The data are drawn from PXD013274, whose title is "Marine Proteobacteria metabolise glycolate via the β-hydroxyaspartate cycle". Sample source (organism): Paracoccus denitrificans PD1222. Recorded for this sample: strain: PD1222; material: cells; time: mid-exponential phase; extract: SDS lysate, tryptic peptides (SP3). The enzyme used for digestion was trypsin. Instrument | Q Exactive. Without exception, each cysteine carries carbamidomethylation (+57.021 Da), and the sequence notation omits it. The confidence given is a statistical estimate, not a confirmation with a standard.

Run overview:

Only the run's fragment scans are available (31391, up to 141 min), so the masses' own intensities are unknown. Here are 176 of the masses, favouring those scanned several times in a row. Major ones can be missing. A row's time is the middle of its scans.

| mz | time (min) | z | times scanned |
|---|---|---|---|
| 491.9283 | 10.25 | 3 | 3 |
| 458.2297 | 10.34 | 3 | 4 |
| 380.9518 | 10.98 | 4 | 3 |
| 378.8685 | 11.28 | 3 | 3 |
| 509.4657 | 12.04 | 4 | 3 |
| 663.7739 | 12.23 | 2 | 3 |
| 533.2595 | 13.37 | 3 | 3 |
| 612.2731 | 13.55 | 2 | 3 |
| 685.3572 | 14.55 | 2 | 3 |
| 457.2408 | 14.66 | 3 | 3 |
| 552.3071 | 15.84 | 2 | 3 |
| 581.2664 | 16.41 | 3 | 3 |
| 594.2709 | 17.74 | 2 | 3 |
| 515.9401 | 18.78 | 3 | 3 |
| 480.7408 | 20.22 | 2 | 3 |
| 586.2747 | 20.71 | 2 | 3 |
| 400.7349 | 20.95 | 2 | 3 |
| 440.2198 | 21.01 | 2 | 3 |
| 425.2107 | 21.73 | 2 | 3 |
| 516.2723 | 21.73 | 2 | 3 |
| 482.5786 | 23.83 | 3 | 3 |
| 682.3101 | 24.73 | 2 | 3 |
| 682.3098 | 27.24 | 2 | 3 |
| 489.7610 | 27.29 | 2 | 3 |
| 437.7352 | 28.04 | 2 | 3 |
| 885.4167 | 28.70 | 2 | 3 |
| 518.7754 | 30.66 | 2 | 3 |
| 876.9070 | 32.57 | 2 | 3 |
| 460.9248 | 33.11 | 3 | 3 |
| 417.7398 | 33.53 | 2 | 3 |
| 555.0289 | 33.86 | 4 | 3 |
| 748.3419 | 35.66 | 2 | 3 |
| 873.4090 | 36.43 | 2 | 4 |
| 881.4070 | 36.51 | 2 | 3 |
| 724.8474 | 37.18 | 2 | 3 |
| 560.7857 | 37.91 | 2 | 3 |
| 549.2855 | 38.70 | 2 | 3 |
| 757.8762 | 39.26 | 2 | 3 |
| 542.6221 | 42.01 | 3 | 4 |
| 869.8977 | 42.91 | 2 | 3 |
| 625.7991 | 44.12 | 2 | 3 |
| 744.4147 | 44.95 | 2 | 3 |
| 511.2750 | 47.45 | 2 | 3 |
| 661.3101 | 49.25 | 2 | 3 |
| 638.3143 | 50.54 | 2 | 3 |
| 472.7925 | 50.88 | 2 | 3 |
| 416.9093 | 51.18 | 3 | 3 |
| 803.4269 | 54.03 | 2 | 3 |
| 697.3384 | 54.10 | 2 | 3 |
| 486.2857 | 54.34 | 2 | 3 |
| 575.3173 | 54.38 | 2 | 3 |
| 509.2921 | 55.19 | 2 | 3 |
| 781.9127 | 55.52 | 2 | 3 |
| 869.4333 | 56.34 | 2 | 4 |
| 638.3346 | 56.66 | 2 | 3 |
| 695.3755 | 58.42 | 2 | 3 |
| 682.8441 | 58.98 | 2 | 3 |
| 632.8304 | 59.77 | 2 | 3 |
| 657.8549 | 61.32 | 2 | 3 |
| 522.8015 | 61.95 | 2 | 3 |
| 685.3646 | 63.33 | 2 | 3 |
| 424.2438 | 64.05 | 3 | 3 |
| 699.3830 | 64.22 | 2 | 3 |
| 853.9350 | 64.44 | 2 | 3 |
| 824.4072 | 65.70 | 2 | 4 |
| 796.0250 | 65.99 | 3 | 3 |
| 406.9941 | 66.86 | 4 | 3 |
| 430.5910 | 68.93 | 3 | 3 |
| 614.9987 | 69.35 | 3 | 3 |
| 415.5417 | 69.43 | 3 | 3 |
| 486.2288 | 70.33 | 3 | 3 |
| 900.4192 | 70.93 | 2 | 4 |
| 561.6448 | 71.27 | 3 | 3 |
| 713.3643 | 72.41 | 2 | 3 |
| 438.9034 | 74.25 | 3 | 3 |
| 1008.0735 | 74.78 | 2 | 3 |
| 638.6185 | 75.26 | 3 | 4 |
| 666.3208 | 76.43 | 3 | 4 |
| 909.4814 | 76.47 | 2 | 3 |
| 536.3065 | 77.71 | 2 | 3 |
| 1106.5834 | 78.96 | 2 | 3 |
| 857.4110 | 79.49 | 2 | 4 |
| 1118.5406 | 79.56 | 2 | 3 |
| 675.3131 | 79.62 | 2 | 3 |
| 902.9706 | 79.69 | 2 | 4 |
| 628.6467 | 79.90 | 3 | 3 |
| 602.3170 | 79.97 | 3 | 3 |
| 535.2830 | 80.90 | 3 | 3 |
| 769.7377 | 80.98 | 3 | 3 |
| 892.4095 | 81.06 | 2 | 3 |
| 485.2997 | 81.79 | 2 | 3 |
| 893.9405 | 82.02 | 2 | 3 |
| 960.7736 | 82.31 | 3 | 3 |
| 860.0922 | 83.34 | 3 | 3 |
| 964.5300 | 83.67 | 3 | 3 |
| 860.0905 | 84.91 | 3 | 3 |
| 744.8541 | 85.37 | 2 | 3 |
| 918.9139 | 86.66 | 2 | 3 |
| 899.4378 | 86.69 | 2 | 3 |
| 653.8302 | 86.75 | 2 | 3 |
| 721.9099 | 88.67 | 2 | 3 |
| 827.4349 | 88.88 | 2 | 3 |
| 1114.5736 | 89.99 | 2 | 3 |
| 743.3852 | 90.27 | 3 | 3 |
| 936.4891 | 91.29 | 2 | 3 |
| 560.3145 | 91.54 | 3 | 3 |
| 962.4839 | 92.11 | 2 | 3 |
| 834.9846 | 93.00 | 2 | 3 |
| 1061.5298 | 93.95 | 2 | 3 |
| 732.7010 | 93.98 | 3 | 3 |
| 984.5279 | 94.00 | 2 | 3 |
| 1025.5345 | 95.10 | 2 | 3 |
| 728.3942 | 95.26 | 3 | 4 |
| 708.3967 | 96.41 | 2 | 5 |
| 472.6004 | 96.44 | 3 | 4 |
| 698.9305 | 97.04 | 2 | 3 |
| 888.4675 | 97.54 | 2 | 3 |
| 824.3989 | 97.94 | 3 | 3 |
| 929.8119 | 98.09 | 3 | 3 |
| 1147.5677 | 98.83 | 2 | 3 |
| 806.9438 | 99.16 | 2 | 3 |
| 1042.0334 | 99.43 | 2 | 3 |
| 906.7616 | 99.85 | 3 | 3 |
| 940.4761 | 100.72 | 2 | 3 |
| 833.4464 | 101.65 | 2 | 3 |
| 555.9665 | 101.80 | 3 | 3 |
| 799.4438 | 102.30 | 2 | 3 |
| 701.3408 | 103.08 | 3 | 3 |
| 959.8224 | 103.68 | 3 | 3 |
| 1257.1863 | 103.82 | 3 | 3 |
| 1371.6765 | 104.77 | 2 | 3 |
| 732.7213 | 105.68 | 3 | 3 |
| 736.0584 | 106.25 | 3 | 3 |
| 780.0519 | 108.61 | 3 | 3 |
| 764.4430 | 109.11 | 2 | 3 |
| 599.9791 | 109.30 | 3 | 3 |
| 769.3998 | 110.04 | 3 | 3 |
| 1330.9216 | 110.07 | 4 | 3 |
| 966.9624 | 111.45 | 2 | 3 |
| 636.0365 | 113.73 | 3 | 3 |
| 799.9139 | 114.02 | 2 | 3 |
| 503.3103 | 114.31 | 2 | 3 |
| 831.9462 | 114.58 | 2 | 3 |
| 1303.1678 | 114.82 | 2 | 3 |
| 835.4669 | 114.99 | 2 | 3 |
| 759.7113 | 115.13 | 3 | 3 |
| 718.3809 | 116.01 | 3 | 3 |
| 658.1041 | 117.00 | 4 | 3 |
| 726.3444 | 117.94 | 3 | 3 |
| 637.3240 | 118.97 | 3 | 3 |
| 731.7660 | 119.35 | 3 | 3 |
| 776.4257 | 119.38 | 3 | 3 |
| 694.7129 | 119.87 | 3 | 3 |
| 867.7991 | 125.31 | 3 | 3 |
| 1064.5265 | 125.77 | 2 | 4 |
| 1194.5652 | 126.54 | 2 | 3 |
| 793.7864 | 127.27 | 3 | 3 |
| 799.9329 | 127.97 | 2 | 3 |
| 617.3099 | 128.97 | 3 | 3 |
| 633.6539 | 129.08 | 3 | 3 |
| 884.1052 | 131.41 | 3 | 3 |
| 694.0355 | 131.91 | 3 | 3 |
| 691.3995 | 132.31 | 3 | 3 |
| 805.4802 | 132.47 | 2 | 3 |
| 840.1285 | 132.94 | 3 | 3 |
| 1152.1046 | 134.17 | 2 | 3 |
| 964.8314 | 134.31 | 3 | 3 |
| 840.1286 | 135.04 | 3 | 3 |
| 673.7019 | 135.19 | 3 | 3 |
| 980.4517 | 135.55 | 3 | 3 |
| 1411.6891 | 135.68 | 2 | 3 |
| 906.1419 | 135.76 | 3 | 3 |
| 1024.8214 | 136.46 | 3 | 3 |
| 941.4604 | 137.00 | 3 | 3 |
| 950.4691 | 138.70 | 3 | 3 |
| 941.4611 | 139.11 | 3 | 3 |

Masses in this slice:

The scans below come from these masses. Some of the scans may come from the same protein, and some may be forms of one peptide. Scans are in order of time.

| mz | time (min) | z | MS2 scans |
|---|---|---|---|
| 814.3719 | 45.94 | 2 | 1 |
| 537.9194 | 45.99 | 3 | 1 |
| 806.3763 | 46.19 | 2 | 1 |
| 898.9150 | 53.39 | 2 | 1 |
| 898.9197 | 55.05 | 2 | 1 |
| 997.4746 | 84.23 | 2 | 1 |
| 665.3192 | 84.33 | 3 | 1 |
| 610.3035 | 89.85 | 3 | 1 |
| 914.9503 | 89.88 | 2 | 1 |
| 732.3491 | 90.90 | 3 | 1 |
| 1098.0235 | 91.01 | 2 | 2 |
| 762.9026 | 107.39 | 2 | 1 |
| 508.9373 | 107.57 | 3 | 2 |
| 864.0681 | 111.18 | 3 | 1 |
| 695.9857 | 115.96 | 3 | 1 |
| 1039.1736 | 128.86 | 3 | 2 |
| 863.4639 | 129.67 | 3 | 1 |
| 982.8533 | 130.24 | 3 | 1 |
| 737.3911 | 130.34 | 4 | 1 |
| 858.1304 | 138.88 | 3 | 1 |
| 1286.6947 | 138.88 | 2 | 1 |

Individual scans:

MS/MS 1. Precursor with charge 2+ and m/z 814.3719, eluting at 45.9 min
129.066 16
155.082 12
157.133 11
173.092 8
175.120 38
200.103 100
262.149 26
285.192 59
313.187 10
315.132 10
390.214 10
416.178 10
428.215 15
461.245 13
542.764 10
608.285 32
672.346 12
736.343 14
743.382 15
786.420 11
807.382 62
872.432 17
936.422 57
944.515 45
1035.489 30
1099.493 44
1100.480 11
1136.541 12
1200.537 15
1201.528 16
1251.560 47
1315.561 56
Peptide: AGAIDTYEAQM[Oxidation]AQSR - 99%
Protein: 3-isopropylmalate dehydratase small subunit (leuD, A1B515)
Peak identities: 175.120 = y1; 262.149 = y2; 390.214 = y3; 461.245 = y4; 608.285 = y5; 736.343 = y6; 807.382 = y7; 936.422 = y8; 1099.493 = y9; 1200.537 = y10; 1315.561 = y11; 129.066 = b2; 200.103 = b3; 313.187 = b4; 428.215 = b5; 672.346 = y6-CH4SO; 743.382 = y7-CH4SO; 1035.489 = y9-CH4SO; 1136.541 = y10-CH4SO; 1251.560 = y11-CH4SO; 285.192 = a4

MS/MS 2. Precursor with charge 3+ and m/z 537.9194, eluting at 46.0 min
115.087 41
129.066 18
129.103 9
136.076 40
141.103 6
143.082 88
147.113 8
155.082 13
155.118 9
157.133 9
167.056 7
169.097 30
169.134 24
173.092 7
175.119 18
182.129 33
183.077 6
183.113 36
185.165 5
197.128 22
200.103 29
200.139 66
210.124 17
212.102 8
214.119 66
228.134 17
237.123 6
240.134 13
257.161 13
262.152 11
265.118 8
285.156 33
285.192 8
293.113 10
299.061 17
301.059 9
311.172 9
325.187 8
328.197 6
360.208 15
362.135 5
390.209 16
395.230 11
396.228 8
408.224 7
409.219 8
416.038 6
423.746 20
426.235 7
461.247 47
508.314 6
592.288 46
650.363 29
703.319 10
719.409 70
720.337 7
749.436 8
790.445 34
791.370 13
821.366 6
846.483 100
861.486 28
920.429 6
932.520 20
Relative to scan 1, the neutral mass is about 15.99 Da lighter. Shared peaks include scan 1's b2, b3, y1, y2, y3 and y4. Moved by the same mass: scan 1's y5 to 592.288, y6 to 720.337, y8 to 920.429.
Peptide: AGAIDTYEAQMAQSR - 99%
Protein: 3-isopropylmalate dehydratase small subunit (leuD, A1B515)
Peak identities: 175.119 = y1; 262.152 = y2; 390.209 = y3; 461.247 = y4; 592.288 = y5; 720.337 = y6; 920.429 = y8; 129.066 = b2; 200.103 = b3; 821.366 = b8; 703.319 = y6-NH3; 136.076 = imm Y

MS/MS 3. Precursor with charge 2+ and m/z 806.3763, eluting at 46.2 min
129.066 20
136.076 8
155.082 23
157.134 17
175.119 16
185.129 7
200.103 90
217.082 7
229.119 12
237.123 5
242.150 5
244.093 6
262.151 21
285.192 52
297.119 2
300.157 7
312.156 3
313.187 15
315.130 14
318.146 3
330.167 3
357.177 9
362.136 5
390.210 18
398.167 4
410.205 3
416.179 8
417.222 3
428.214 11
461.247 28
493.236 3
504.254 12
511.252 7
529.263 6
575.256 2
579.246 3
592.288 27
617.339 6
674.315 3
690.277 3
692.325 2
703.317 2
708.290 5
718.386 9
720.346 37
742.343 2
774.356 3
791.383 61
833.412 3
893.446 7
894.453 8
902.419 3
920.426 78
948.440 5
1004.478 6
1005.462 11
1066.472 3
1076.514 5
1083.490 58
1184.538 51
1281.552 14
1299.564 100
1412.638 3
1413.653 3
The same neutral mass as scan 2, in a different charge state and at about the same time. The peaks in common include scan 2's b3, y1, y2, y3, y4, y5, y6 and y8.
Peptide: AGAIDTYEAQMAQSR - 99%
Protein: 3-isopropylmalate dehydratase small subunit (leuD, A1B515)
Peak identities: 175.119 = y1; 262.151 = y2; 390.210 = y3; 461.247 = y4; 592.288 = y5; 720.346 = y6; 791.383 = y7; 920.426 = y8; 1083.490 = y9; 1184.538 = y10; 1299.564 = y11; 1412.638 = y12; 742.343 = y13²⁺; 129.066 = b2; 200.103 = b3; 313.187 = b4; 428.214 = b5; 529.263 = b6; 692.325 = b7; 575.256 = y5-NH3; 703.317 = y6-NH3; 774.356 = y7-NH3; 902.419 = y8-H2O; 1066.472 = y9-NH3; 1281.552 = y11-H2O; 410.205 = b5-H2O; 511.252 = b6-H2O; 674.315 = b7-H2O; 285.192 = a4; 157.134 = int. AI-CO; 185.129 = int. AI; 217.082 = int. DT; 229.119 = int. ID; 242.150 = int. GAI; 300.157 = int. AID; 312.156 = int. IDT-H2O; 330.167 = int. IDT; 357.177 = int. GAID; 136.076 = imm Y; 1413.653 = y12 13C

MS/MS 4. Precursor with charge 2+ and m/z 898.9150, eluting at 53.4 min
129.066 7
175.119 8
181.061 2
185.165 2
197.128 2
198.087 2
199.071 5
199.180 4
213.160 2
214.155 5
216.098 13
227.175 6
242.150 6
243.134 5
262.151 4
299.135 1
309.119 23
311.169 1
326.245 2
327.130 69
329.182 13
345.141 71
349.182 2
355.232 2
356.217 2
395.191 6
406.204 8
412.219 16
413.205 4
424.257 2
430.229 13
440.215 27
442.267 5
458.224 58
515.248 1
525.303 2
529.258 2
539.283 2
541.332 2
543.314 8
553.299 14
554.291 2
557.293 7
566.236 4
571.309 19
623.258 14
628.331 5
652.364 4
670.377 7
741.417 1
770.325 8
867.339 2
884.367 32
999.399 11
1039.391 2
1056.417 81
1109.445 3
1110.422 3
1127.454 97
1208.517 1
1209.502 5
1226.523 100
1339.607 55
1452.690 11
Peptide: ESQIIVAGDNFGCGSSR - 99%
Protein: 3-isopropylmalate dehydratase small subunit (leuD, A1B515)
Peak identities: 175.119 = y1; 262.151 = y2; 349.182 = y3; 406.204 = y4; 566.236 = y5; 623.258 = y6; 770.325 = y7; 884.367 = y8; 999.399 = y9; 1056.417 = y10; 1127.454 = y11; 1226.523 = y12; 1339.607 = y13; 1452.690 = y14; 345.141 = b3; 458.224 = b4; 571.309 = b5; 670.377 = b6; 741.417 = b7; 867.339 = y8-NH3; 1039.391 = y10-NH3; 1109.445 = y11-H2O; 1110.422 = y11-NH3; 1208.517 = y12-H2O; 1209.502 = y12-NH3; 199.071 = b2-H2O; 327.130 = b3-H2O; 440.215 = b4-H2O; 553.299 = b5-H2O; 652.364 = b6-H2O; 430.229 = a4; 543.314 = a5; 129.066 = int. AG; 185.165 = int. IV-CO; 198.087 = int. SQ-H2O; 199.180 = int. II-CO; 213.160 = int. IV; 214.155 = int. QI-CO; 216.098 = int. SQ; 227.175 = int. II; 242.150 = int. QI; 311.169 = int. SQI-H2O; 326.245 = int. IIV; 329.182 = int. SQI; 355.232 = int. QII; 442.267 = int. SQII

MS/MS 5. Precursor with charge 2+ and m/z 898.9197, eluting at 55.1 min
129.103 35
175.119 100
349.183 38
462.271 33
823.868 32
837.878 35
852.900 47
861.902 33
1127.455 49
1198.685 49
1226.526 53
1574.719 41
The same precursor as scan 4, but 2 min later. Shared peaks include that scan's y1, y3, y11 and y12.
Peptide: ESQIIVAGDNFGCGSSR - 90%
Protein: 3-isopropylmalate dehydratase small subunit (leuD, A1B515)
Peak identities: 175.119 = y1; 349.183 = y3; 1127.455 = y11; 1226.526 = y12

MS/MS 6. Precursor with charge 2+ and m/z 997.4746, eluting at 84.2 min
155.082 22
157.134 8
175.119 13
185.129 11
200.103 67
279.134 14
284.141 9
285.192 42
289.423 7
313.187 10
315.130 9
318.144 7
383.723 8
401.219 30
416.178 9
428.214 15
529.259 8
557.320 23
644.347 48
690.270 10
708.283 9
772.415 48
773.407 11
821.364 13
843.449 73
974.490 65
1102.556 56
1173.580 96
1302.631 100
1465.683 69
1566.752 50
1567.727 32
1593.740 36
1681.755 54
Compared with scan 3, this peptide measures about 382.20 Da heavier. The peaks in common include scan 3's b3, b4, b5 and b6. Moved by the same mass: that scan's y1 to 557.320 (y4 here), y2 to 644.347 (y5 here), y3 to 772.415 (y6 here), y4 to 843.449 (y7 here), y5 to 974.490 (y8 here).
Peptide: AGAIDTYEAQMAQSRPWV - 99%
Protein: 3-isopropylmalate dehydratase small subunit (leuD, A1B515)
Peak identities: 401.219 = y3; 557.320 = y4; 644.347 = y5; 772.415 = y6; 843.449 = y7; 974.490 = y8; 1102.556 = y9; 1173.580 = y10; 1302.631 = y11; 1465.683 = y12; 1566.752 = y13; 1681.755 = y14; 200.103 = b3; 313.187 = b4; 428.214 = b5; 529.259 = b6; 821.364 = b8; 1593.740 = b15; 285.192 = a4; 157.134 = int. AI-CO; 185.129 = int. AI; 284.141 = int. PW

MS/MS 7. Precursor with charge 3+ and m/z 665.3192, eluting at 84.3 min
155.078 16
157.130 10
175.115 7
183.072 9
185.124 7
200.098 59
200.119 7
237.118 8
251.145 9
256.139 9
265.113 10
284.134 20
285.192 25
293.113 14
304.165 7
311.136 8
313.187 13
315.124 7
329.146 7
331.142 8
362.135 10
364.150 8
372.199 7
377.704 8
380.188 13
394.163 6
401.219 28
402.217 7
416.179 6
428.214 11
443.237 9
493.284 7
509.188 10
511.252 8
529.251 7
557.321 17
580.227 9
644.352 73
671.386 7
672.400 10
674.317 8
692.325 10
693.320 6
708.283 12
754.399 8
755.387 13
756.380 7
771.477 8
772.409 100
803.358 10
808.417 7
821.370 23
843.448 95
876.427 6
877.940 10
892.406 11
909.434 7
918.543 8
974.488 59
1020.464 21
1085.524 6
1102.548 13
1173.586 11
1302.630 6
Same neutral mass as scan 6, in a different charge state and at about the same time. Recurring here: scan 6's y4, y5, y6, y7, y8, y9, y10 and y11.
Peptide: AGAIDTYEAQMAQSRPWV - 99%
Protein: 3-isopropylmalate dehydratase small subunit (leuD, A1B515)
Peak identities: 304.165 = y2; 401.219 = y3; 557.321 = y4; 644.352 = y5; 772.409 = y6; 843.448 = y7; 974.488 = y8; 1102.548 = y9; 1173.586 = y10; 1302.630 = y11; 313.187 = b4; 428.214 = b5; 692.325 = b7; 821.370 = b8; 892.406 = b9; 1020.464 = b10; 754.399 = y6-H2O; 755.387 = y6-NH3; 377.704 = y6-H2O²⁺; 1085.524 = y9-NH3; 511.252 = b6-H2O; 674.317 = b7-H2O; 803.358 = b8-H2O; 285.192 = a4; 293.113 = int. YE; 311.136 = int. EAQ-H2O; 329.146 = int. EAQ; 331.142 = int. AQM; 364.150 = int. YEA; 372.199 = int. QSR; 394.163 = int. TYE; 443.237 = int. AQSR; 509.188 = int. DTYE

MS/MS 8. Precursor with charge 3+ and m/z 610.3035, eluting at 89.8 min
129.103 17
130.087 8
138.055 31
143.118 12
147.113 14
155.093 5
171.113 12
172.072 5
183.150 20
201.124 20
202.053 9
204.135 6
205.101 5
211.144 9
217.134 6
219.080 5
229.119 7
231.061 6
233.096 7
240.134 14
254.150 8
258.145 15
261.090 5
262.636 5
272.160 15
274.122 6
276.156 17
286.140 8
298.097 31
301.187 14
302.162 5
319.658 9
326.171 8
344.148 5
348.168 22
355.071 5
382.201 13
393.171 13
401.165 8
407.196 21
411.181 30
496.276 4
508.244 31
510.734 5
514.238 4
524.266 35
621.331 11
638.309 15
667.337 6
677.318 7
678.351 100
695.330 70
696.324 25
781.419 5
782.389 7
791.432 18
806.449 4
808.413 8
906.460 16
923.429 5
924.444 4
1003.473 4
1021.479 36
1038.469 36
Peptide: HCLLNGLDDIGLTMEK - 99%
Protein: 3-isopropylmalate dehydratase small subunit (leuD, A1B515)
Peak identities: 147.113 = y1; 276.156 = y2; 407.196 = y3; 508.244 = y4; 621.331 = y5; 678.351 = y6; 791.432 = y7; 906.460 = y8; 1021.479 = y9; 298.097 = b2; 411.181 = b3; 524.266 = b4; 262.636 = b4²⁺; 638.309 = b5; 319.658 = b5²⁺; 695.330 = b6; 348.168 = b6²⁺; 808.413 = b7; 1038.469 = b9; 129.103 = y1-H2O; 130.087 = y1-NH3; 258.145 = y2-H2O; 302.162 = y5-H2O²⁺; 1003.473 = y9-H2O; 393.171 = b3-H2O; 677.318 = b6-H2O; 510.734 = b9-H2O²⁺; 667.337 = a6; 143.118 = int. GL-CO; 171.113 = int. GL; 172.072 = int. NG; 201.124 = int. LD-CO; 205.101 = int. TM-CO; 229.119 = int. LD; 231.061 = int. DD; 233.096 = int. TM; 254.150 = int. GLT-H2O; 261.090 = int. ME; 272.160 = int. GLT; 274.122 = int. CL; 286.140 = int. GLD; 344.148 = int. LDD; 401.165 = int. GLDD

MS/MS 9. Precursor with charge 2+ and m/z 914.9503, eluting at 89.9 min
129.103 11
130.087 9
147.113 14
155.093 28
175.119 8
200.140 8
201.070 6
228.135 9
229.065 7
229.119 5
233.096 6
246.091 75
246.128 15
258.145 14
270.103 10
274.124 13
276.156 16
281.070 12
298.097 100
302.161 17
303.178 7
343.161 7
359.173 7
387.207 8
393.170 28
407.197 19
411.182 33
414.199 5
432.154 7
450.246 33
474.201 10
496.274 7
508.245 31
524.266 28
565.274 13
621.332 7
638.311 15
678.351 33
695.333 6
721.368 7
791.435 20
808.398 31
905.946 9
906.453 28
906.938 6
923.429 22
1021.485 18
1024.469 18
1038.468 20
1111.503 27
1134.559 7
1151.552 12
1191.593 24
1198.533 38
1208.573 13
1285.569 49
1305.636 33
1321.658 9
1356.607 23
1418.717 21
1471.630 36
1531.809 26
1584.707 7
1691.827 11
The same neutral mass as scan 8, at another charge and at about the same time. Recurring here: scan 8's y2, y3, y4, y5, y6, y7, y8 and y9.
Peptide: HCLLNGLDDIGLTMEK - 99%
Protein: 3-isopropylmalate dehydratase small subunit (leuD, A1B515)
Peak identities: 147.113 = y1; 276.156 = y2; 407.197 = y3; 508.245 = y4; 621.332 = y5; 678.351 = y6; 791.435 = y7; 906.453 = y8; 1021.485 = y9; 1191.593 = y11; 1305.636 = y12; 1418.717 = y13; 1531.809 = y14; 1691.827 = y15; 298.097 = b2; 411.182 = b3; 524.266 = b4; 638.311 = b5; 695.333 = b6; 1038.468 = b9; 1151.552 = b10; 1208.573 = b11; 1321.658 = b12; 129.103 = y1-H2O; 130.087 = y1-NH3; 258.145 = y2-H2O; 393.170 = b3-H2O; 270.103 = a2; 496.274 = a4; 905.946 = p-H2O²⁺; 200.140 = int. LN-CO; 228.135 = int. LN; 229.119 = int. LD; 233.096 = int. TM; 246.128 = int. CL-CO; 274.124 = int. CL; 387.207 = int. CLL
Likely also present: MNIDASSSTDSGVDFGAR/2 at m/z 915.40, with 175.119 = y1; 246.091 = b2; 303.178 = y3; 359.173 = b3; 450.246 = y4; 474.201 = b4; 565.274 = y5; 721.368 = y7; 808.398 = y8; 1024.469 = y10; 1111.503 = y11; 1198.533 = y12; 1285.569 = y13; 1356.607 = y14; 1471.630 = y15; 1584.707 = y16

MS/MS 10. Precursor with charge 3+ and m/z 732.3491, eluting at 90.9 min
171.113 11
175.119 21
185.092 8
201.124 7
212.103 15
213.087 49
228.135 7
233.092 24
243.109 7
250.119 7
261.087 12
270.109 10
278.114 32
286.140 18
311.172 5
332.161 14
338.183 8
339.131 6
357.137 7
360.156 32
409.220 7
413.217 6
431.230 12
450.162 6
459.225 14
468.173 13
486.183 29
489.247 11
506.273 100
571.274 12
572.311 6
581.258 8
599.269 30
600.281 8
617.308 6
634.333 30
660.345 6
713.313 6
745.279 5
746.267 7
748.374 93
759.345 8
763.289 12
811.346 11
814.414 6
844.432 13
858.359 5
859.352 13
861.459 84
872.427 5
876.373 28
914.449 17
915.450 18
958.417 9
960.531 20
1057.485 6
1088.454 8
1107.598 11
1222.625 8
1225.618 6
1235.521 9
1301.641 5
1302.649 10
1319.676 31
Peptide: YNPDGSEIPDFVLNQPAYR - 99%
Protein: 3-isopropylmalate dehydratase small subunit (leuD, A1B515)
Peak identities: 175.119 = y1; 338.183 = y2; 409.220 = y3; 506.273 = y4; 634.333 = y5; 748.374 = y6; 861.459 = y7; 431.230 = y7²⁺; 960.531 = y8; 1107.598 = y9; 1222.625 = y10; 1319.676 = y11; 660.345 = y11²⁺; 278.114 = b2; 763.289 = b7; 876.373 = b8; 1088.454 = b10; 1235.521 = b11; 489.247 = y4-NH3; 617.308 = y5-NH3; 844.432 = y7-NH3; 1302.649 = y11-NH3; 261.087 = b2-NH3; 745.279 = b7-H2O; 746.267 = b7-NH3; 858.359 = b8-H2O; 859.352 = b8-NH3; 250.119 = a2; 185.092 = int. PD-CO; 212.103 = int. NP; 213.087 = int. PD; 228.135 = int. LN; 243.109 = int. NQ; 270.109 = int. PDG; 332.161 = int. PAY; 360.156 = int. PDF; 459.225 = int. PDFV; 486.183 = int. PDGSE; 572.311 = int. PDFVL; 599.269 = int. PDGSEI

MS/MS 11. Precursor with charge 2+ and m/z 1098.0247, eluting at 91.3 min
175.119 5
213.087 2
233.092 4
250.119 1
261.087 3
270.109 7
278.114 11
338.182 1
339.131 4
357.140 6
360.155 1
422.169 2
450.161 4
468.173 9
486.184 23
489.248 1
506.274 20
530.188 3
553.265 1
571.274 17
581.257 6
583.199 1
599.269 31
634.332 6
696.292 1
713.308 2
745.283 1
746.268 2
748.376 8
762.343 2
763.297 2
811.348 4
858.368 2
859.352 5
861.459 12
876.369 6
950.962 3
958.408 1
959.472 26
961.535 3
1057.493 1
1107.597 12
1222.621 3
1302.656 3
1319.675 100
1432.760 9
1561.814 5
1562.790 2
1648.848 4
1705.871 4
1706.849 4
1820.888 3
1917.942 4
The same neutral mass as scan 10, in a different charge state and at about the same time. Shared peaks include that scan's y2, y4, y5, y6, y7, y9, y10 and y11.
Peptide: YNPDGSEIPDFVLNQPAYR - 99%
Protein: 3-isopropylmalate dehydratase small subunit (leuD, A1B515)
Peak identities: 175.119 = y1; 338.182 = y2; 506.274 = y4; 634.332 = y5; 748.376 = y6; 861.459 = y7; 1107.597 = y9; 1222.621 = y10; 1319.675 = y11; 1432.760 = y12; 1561.814 = y13; 1648.848 = y14; 1705.871 = y15; 1820.888 = y16; 1917.942 = y17; 959.472 = y17²⁺; 278.114 = b2; 763.297 = b7; 876.369 = b8; 489.248 = y4-NH3; 1302.656 = y11-NH3; 950.962 = y17-NH3²⁺; 261.087 = b2-NH3; 530.188 = b5-NH3; 745.283 = b7-H2O; 746.268 = b7-NH3; 858.368 = b8-H2O; 859.352 = b8-NH3; 250.119 = a2; 213.087 = int. PD; 270.109 = int. PDG; 357.140 = int. PDGS; 360.155 = int. PDF; 486.184 = int. PDGSE; 599.269 = int. PDGSEI

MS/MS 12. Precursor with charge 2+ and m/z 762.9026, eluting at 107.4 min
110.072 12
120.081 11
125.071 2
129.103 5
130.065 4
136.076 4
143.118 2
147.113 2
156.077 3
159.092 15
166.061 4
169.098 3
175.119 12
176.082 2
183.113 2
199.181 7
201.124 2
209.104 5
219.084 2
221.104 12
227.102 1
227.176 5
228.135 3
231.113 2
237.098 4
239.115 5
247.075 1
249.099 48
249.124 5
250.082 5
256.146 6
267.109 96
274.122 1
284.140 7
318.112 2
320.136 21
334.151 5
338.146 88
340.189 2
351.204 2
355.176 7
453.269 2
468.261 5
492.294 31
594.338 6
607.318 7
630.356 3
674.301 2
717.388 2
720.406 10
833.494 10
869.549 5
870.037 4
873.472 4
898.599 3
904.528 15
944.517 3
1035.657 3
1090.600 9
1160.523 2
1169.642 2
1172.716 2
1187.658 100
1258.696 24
Peptide: EHAPWALLDFGIR - 99%
Protein: 3-isopropylmalate dehydratase small subunit (leuD, A1B515)
Peak identities: 175.119 = y1; 492.294 = y4; 607.318 = y5; 720.406 = y6; 833.494 = y7; 904.528 = y8; 1090.600 = y9; 1187.658 = y10; 594.338 = y10²⁺; 1258.696 = y11; 267.109 = b2; 338.146 = b3; 1169.642 = y10-H2O; 249.099 = b2-H2O; 320.136 = b3-H2O; 674.301 = b6-H2O; 239.115 = a2; 169.098 = int. AP; 199.181 = int. LL-CO; 209.104 = int. HA; 227.176 = int. LL; 256.146 = int. PW-CO; 284.140 = int. PW; 355.176 = int. APW; 468.261 = int. PWAL; 110.072 = imm H; 120.081 = imm F; 159.092 = imm W

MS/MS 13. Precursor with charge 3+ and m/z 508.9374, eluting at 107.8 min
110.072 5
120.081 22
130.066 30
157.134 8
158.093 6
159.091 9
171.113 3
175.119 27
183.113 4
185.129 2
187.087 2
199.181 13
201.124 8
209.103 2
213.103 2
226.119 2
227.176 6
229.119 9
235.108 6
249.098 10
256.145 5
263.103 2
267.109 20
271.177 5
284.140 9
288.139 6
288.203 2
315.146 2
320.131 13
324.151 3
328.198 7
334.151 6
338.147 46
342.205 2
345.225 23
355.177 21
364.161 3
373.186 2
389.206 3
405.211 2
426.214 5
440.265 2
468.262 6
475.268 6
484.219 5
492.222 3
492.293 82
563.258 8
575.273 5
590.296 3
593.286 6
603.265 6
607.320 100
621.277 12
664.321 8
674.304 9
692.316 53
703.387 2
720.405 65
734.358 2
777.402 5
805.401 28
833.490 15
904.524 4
The same neutral mass as scan 12, at another charge and at about the same time. Shared peaks include that scan's b2, b3, y1, y4, y5, y6, y7 and y8.
Peptide: EHAPWALLDFGIR - 99%
Protein: 3-isopropylmalate dehydratase small subunit (leuD, A1B515)
Peak identities: 175.119 = y1; 288.203 = y2; 345.225 = y3; 492.293 = y4; 607.320 = y5; 720.405 = y6; 833.490 = y7; 904.524 = y8; 267.109 = b2; 338.147 = b3; 621.277 = b5; 692.316 = b6; 805.401 = b7; 158.093 = y1-NH3; 271.177 = y2-NH3; 328.198 = y3-NH3; 475.268 = y4-NH3; 590.296 = y5-NH3; 249.098 = b2-H2O; 603.265 = b5-H2O; 674.304 = b6-H2O; 593.286 = a5; 664.321 = a6; 777.402 = a7; 157.134 = int. AL-CO; 171.113 = int. GI; 185.129 = int. AL; 199.181 = int. LL-CO; 201.124 = int. LD-CO; 209.103 = int. HA; 227.176 = int. LL; 229.119 = int. LD; 235.108 = int. DF-CO; 256.145 = int. PW-CO; 263.103 = int. DF; 284.140 = int. PW; 342.205 = int. LLD; 355.177 = int. APW; 426.214 = int. APWA; 468.262 = int. PWAL; 110.072 = imm H; 120.081 = imm F; 159.091 = imm W

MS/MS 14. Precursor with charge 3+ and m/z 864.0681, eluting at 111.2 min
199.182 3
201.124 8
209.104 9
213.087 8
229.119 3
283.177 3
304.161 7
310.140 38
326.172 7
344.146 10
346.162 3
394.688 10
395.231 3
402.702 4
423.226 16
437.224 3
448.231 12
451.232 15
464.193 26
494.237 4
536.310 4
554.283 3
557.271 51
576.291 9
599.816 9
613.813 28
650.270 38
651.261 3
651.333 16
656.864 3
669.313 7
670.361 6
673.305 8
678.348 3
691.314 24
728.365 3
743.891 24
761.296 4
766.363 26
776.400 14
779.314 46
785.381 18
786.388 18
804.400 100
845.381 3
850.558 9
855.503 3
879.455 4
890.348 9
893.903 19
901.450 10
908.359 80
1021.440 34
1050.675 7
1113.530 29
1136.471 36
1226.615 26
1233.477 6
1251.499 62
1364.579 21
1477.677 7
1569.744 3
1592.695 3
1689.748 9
Peptide: PGGVHQDLPPDLLDDIEEWCER - 90%
Peak identities: 304.161 = y2; 464.193 = y3; 650.270 = y4; 779.314 = y5; 908.359 = y6; 1021.440 = y7; 1136.471 = y8; 1251.499 = y9; 1364.579 = y10; 1477.677 = y11; 1592.695 = y12; 1689.748 = y13; 845.381 = y13²⁺; 893.903 = y14²⁺; 448.231 = b5; 576.291 = b6; 691.314 = b7; 346.162 = b7²⁺; 804.400 = b8; 402.702 = b8²⁺; 901.450 = b9; 451.232 = b9²⁺; 1113.530 = b11; 557.271 = b11²⁺; 1226.615 = b12; 613.813 = b12²⁺; 670.361 = b13²⁺; 1569.744 = b15; 785.381 = b15²⁺; 761.296 = y5-H2O; 890.348 = y6-H2O; 1233.477 = y9-H2O; 673.305 = b7-H2O; 786.388 = b8-H2O; 201.124 = int. DL-CO; 213.087 = int. PD; 229.119 = int. DL; 310.140 = int. PPD; 326.172 = int. DLP; 344.146 = int. LDD; 423.226 = int. DLPP; 494.237 = int. HQDL; 536.310 = int. PPDLL; 554.283 = int. PDLLD; 651.333 = int. PPDLLD; 669.313 = int. PDLLDD

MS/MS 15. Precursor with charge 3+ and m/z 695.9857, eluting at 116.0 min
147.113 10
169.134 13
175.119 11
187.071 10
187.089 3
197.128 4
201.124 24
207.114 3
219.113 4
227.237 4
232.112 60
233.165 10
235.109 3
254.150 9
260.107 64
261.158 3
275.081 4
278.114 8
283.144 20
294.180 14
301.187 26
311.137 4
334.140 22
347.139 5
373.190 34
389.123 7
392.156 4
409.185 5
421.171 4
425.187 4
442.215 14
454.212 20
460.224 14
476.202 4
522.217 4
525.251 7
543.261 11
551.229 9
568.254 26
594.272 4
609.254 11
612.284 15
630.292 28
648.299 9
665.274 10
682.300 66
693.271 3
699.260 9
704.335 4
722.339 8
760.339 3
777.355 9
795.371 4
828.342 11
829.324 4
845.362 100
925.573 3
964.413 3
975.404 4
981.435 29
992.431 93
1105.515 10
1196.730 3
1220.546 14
Peptide: CVISTSFADIFYNNCFK - 99%
Protein: 3-isopropylmalate dehydratase small subunit (leuD, A1B515)
Peak identities: 147.113 = y1; 294.180 = y2; 454.212 = y3; 568.254 = y4; 682.300 = y5; 845.362 = y6; 992.431 = y7; 1105.515 = y8; 1220.546 = y9; 260.107 = b2; 373.190 = b3; 460.224 = b4; 648.299 = b6; 795.371 = b7; 981.435 = b9; 551.229 = y4-NH3; 665.274 = y5-NH3; 828.342 = y6-NH3; 975.404 = y7-NH3; 442.215 = b4-H2O; 543.261 = b5-H2O; 630.292 = b6-H2O; 777.355 = b7-H2O; 232.112 = a2; 187.071 = int. AD; 201.124 = int. IS; 207.114 = int. SF-CO; 219.113 = int. FA; 233.165 = int. IF-CO; 235.109 = int. SF; 261.158 = int. IF; 275.081 = int. NC; 278.114 = int. YN; 283.144 = int. FY-CO; 311.137 = int. FY; 334.140 = int. FAD; 389.123 = int. NNC; 392.156 = int. YNN; 421.171 = int. SFAD

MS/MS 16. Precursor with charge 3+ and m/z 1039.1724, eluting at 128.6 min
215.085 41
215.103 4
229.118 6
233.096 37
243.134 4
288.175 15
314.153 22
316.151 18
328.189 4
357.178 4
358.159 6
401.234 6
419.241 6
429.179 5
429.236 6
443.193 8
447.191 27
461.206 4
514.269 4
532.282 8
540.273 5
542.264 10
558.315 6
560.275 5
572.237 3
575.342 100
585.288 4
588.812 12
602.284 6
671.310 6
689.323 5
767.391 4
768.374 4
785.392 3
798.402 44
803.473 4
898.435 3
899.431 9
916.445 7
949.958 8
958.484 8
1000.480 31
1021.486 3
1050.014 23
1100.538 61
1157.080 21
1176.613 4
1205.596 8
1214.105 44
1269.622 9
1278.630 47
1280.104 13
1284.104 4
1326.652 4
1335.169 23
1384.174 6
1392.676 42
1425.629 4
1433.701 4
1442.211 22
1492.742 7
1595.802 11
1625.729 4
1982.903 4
Peptide: MTVDLENLTVTTSDGQSFPFELDPFRR - 99%
Protein: 3-isopropylmalate dehydratase small subunit (leuD, A1B515)
Peak identities: 575.342 = y4; 288.175 = y4²⁺; 1176.613 = y9; 588.812 = y9²⁺; 1595.802 = y13; 798.402 = y13²⁺; 899.431 = y15²⁺; 949.958 = y16²⁺; 1000.480 = y17²⁺; 1050.014 = y18²⁺; 1100.538 = y19²⁺; 1157.080 = y20²⁺; 1214.105 = y21²⁺; 1278.630 = y22²⁺; 1335.169 = y23²⁺; 1392.676 = y24²⁺; 1442.211 = y25²⁺; 1492.742 = y26²⁺; 233.096 = b2; 447.191 = b4; 560.275 = b5; 689.323 = b6; 916.445 = b8; 558.315 = y4-NH3; 1205.596 = y21-NH3²⁺; 1269.622 = y22-H2O²⁺; 1326.652 = y23-NH3²⁺; 1384.174 = y24-NH3²⁺; 1433.701 = y25-NH3²⁺; 215.085 = b2-H2O; 314.153 = b3-H2O; 429.179 = b4-H2O; 542.264 = b5-H2O; 671.310 = b6-H2O; 898.435 = b8-H2O; 532.282 = a5; 215.103 = int. VD; 229.118 = int. DL; 243.134 = int. LE; 316.151 = int. TVD; 328.189 = int. VDL; 357.178 = int. LEN; 358.159 = int. DLE; 429.236 = int. TVDL; 602.284 = int. PFELD

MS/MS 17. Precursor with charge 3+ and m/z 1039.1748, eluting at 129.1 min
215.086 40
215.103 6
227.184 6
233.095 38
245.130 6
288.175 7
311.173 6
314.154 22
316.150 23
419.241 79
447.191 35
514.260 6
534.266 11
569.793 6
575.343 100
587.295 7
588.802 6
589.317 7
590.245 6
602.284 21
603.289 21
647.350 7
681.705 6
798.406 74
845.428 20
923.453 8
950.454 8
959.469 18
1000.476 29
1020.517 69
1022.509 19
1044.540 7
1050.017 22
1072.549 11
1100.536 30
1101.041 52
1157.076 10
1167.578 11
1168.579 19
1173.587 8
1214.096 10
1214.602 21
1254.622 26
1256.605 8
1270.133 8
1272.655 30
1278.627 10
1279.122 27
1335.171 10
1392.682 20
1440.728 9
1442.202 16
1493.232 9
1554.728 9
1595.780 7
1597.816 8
Same precursor as scan 16. Shared peaks include scan 16's y18²⁺, y19²⁺, y20²⁺, y21²⁺, y22²⁺, y23²⁺, y24²⁺ and y25²⁺.
Peptide: MTVDLENLTVTTSDGQSFPFELDPFRR - 90%
Protein: 3-isopropylmalate dehydratase small subunit (leuD, A1B515)
Peak identities: 575.343 = y4; 288.175 = y4²⁺; 588.802 = y9²⁺; 1595.780 = y13; 798.406 = y13²⁺; 1000.476 = y17²⁺; 1050.017 = y18²⁺; 1100.536 = y19²⁺; 1157.076 = y20²⁺; 1214.096 = y21²⁺; 1278.627 = y22²⁺; 1335.171 = y23²⁺; 1392.682 = y24²⁺; 1442.202 = y25²⁺; 233.095 = b2; 447.191 = b4; 1270.133 = y22-NH3²⁺; 215.086 = b2-H2O; 314.154 = b3-H2O; 215.103 = int. VD; 245.130 = int. FP; 316.150 = int. TVD; 602.284 = int. PFELD; 1101.041 = y19²⁺ 13C; 1214.602 = y21²⁺ 13C; 1279.122 = y22²⁺ 13C

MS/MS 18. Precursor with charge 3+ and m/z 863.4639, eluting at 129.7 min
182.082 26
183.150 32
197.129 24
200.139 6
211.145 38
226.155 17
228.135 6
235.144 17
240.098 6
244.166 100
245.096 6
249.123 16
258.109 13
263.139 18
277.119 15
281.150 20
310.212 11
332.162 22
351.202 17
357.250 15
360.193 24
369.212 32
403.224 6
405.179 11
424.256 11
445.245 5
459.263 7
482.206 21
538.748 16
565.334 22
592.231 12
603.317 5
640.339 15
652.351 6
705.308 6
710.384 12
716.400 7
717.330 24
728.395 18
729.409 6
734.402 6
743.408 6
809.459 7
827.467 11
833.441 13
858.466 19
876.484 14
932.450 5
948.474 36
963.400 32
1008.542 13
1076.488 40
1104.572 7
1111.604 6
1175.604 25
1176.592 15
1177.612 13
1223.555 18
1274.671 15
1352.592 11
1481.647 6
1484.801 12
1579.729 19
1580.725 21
Peptide: FTTLTGIAAPMPLVNIDTDM[Oxidation]IIPK - 90%
Protein: 3-isopropylmalate dehydratase small subunit (leuD, A1B515)
Peak identities: 244.166 = y2; 357.250 = y3; 833.441 = y7; 948.474 = y8; 1175.604 = y10; 1274.671 = y11; 1484.801 = y13; 249.123 = b2; 734.402 = b7; 876.484 = b9; 1104.572 = b11; 226.155 = y2-H2O; 1111.604 = y21-NH3²⁺; 332.162 = b3-H2O; 445.245 = b4-H2O; 603.317 = b6-H2O; 716.400 = b7-H2O; 858.466 = b9-H2O; 310.212 = int. PLV; 424.256 = int. PLVN; 652.351 = int. PMPLVN
Likely also present: M[Oxidation]RNEAVMDLFEQVPIGTPVYVY/3 at m/z 863.09, with 182.082 = y1; 281.150 = y2; 640.339 = y5; 963.400 = b8; 1008.542 = y9; 1076.488 = b9; 1223.555 = b10; 1352.592 = b11; 1579.729 = b13

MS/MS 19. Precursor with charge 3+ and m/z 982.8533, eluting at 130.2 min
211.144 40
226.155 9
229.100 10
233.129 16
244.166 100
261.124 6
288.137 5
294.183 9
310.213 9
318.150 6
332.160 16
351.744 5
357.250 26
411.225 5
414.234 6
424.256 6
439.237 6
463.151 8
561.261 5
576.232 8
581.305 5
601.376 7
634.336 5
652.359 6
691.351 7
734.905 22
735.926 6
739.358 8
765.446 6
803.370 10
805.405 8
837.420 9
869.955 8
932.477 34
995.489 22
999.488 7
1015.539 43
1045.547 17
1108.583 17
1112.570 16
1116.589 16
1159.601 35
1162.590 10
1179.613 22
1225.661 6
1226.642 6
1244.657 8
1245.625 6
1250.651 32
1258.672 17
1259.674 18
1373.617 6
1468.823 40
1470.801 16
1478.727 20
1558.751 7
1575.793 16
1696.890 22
Peptide: MDKFTTLTGIAAPMPLVNIDTDMIIPK - 99%
Protein: 3-isopropylmalate dehydratase small subunit (leuD, A1B515)
Peak identities: 244.166 = y2; 357.250 = y3; 601.376 = y5; 932.477 = y8; 1045.547 = y9; 1159.601 = y10; 1258.672 = y11; 1468.823 = y13; 734.905 = y13²⁺; 1696.890 = y15; 837.420 = b7; 995.489 = b9; 1108.583 = b10; 1179.613 = b11; 1250.651 = b12; 1478.727 = b14; 1575.793 = b15; 226.155 = y2-H2O; 1162.590 = b11-NH3; 581.305 = b11-H2O²⁺; 1558.751 = b15-NH3; 211.144 = int. PL; 229.100 = int. PM; 310.213 = int. PLV; 424.256 = int. PLVN; 439.237 = int. PMPL; 463.151 = int. DTDM; 1259.674 = y11 13C

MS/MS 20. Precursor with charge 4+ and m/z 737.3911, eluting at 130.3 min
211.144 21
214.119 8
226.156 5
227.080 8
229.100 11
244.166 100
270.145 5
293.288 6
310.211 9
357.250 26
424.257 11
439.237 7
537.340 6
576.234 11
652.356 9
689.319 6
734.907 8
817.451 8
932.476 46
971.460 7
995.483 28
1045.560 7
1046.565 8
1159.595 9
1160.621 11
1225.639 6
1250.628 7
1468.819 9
Same neutral mass as scan 19, at another charge and at about the same time. Recurring here: that scan's b9, y2, y3, y8, y9, y10, y13 and y13²⁺.
Peptide: MDKFTTLTGIAAPMPLVNIDTDMIIPK - 90%
Protein: 3-isopropylmalate dehydratase small subunit (leuD, A1B515)
Peak identities: 244.166 = y2; 357.250 = y3; 817.451 = y7; 932.476 = y8; 1045.560 = y9; 1159.595 = y10; 1468.819 = y13; 734.907 = y13²⁺; 995.483 = b9; 226.156 = y2-H2O; 1046.565 = y20-H2O²⁺; 211.144 = int. PL; 214.119 = int. VN; 229.100 = int. PM; 310.211 = int. PLV; 424.257 = int. PLVN; 439.237 = int. PMPL; 537.340 = int. PLVNI

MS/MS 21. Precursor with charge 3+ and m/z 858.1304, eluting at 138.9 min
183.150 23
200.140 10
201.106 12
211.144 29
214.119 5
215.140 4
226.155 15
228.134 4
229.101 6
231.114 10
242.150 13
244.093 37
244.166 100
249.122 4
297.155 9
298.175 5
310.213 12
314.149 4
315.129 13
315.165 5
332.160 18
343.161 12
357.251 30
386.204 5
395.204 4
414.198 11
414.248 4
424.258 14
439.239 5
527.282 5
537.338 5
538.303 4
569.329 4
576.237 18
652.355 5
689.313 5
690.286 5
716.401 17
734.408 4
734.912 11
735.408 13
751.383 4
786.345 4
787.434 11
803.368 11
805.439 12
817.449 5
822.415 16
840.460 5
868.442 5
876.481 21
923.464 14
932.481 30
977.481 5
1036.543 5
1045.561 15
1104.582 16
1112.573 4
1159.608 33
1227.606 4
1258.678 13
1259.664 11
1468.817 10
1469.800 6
Compared with scan 18, the neutral mass is about 16.00 Da lighter. The peaks in common include that scan's b2, b7, b9, b11, y2 and y3. Shifted by that mass: that scan's y7 to 817.449, y8 to 932.481, y10 to 1159.608, y11 to 1258.678, y13 to 1468.817.
Peptide: FTTLTGIAAPMPLVNIDTDMIIPK - 95%
Protein: 3-isopropylmalate dehydratase small subunit (leuD, A1B515)
Peak identities: 244.166 = y2; 357.251 = y3; 716.401 = y6; 817.449 = y7; 932.481 = y8; 1045.561 = y9; 1159.608 = y10; 1258.678 = y11; 1468.817 = y13; 734.912 = y13²⁺; 249.122 = b2; 734.408 = b7; 805.439 = b8; 876.481 = b9; 1104.582 = b11; 226.155 = y2-H2O; 231.114 = b2-H2O; 332.160 = b3-H2O; 787.434 = b8-H2O; 183.150 = int. PL-CO; 200.140 = int. NI-CO; 201.106 = int. PM-CO; 211.144 = int. PL; 214.119 = int. VN; 215.140 = int. TL; 228.134 = int. NI; 229.101 = int. PM; 242.150 = int. GIA; 310.213 = int. PLV; 343.161 = int. NID; 424.258 = int. PLVN; 439.239 = int. PMPL; 537.338 = int. PLVNI; 538.303 = int. PMPLV; 735.408 = y13²⁺ 13C

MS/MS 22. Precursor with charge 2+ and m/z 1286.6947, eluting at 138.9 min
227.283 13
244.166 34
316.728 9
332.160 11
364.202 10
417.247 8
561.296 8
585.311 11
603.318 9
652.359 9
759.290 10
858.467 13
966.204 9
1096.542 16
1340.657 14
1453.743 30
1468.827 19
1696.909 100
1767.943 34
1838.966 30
Against scan 19, the neutral mass is about 374.16 Da lighter. The peaks in common include that scan's y2, y13 and y15.
Peptide: FTTLTGIAAPMPLVNIDTDMIIPK - 60%
Protein: 3-isopropylmalate dehydratase small subunit (leuD, A1B515), if the peptide is right
Peak identities: 244.166 = y2; 1468.827 = y13; 1696.909 = y15; 1767.943 = y16; 1838.966 = y17; 332.160 = b3-H2O; 603.318 = b6-H2O; 858.467 = b9-H2O

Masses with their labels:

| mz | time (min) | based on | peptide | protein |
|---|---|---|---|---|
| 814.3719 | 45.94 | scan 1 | AGAIDTYEAQM[Oxidation]AQSR | leuD |
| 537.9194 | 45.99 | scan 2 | AGAIDTYEAQMAQSR | leuD |
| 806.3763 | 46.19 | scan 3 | AGAIDTYEAQMAQSR | leuD |
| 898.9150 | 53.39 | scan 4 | ESQIIVAGDNFGCGSSR | leuD |
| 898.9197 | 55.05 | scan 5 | ESQIIVAGDNFGCGSSR | leuD |
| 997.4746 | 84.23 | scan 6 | AGAIDTYEAQMAQSRPWV | leuD |
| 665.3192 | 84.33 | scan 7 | AGAIDTYEAQMAQSRPWV | leuD |
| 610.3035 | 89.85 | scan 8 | HCLLNGLDDIGLTMEK | leuD |
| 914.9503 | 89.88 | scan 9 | HCLLNGLDDIGLTMEK | leuD |
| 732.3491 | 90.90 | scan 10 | YNPDGSEIPDFVLNQPAYR | leuD |
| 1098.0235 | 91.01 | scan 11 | YNPDGSEIPDFVLNQPAYR | leuD |
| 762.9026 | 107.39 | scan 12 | EHAPWALLDFGIR | leuD |
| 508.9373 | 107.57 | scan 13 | EHAPWALLDFGIR | leuD |
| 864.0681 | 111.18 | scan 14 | PGGVHQDLPPDLLDDIEEWCER | - |
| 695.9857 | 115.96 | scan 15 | CVISTSFADIFYNNCFK | leuD |
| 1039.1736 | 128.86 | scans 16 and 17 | MTVDLENLTVTTSDGQSFPFELDPFRR | leuD |
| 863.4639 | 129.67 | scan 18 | FTTLTGIAAPMPLVNIDTDM[Oxidation]IIPK | leuD |
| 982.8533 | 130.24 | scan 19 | MDKFTTLTGIAAPMPLVNIDTDMIIPK | leuD |
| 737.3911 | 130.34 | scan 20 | MDKFTTLTGIAAPMPLVNIDTDMIIPK | leuD |
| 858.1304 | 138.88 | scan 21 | FTTLTGIAAPMPLVNIDTDMIIPK | leuD |
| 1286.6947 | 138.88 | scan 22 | FTTLTGIAAPMPLVNIDTDMIIPK (uncertain) | leuD, if the peptide is right |

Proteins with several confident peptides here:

- Scans 1, 2, 3, 4, 5, 6, 7, 8, 9, 10, 11, 12, 13, 15, 16, 17, 18, 19, 20 and 21: 10 peptides of 3-isopropylmalate dehydratase small subunit (leuD, A1B515). These scans cover residues 1-27, 48-113 and 141-201 of its 201 residues. Scan 22 may belong here too.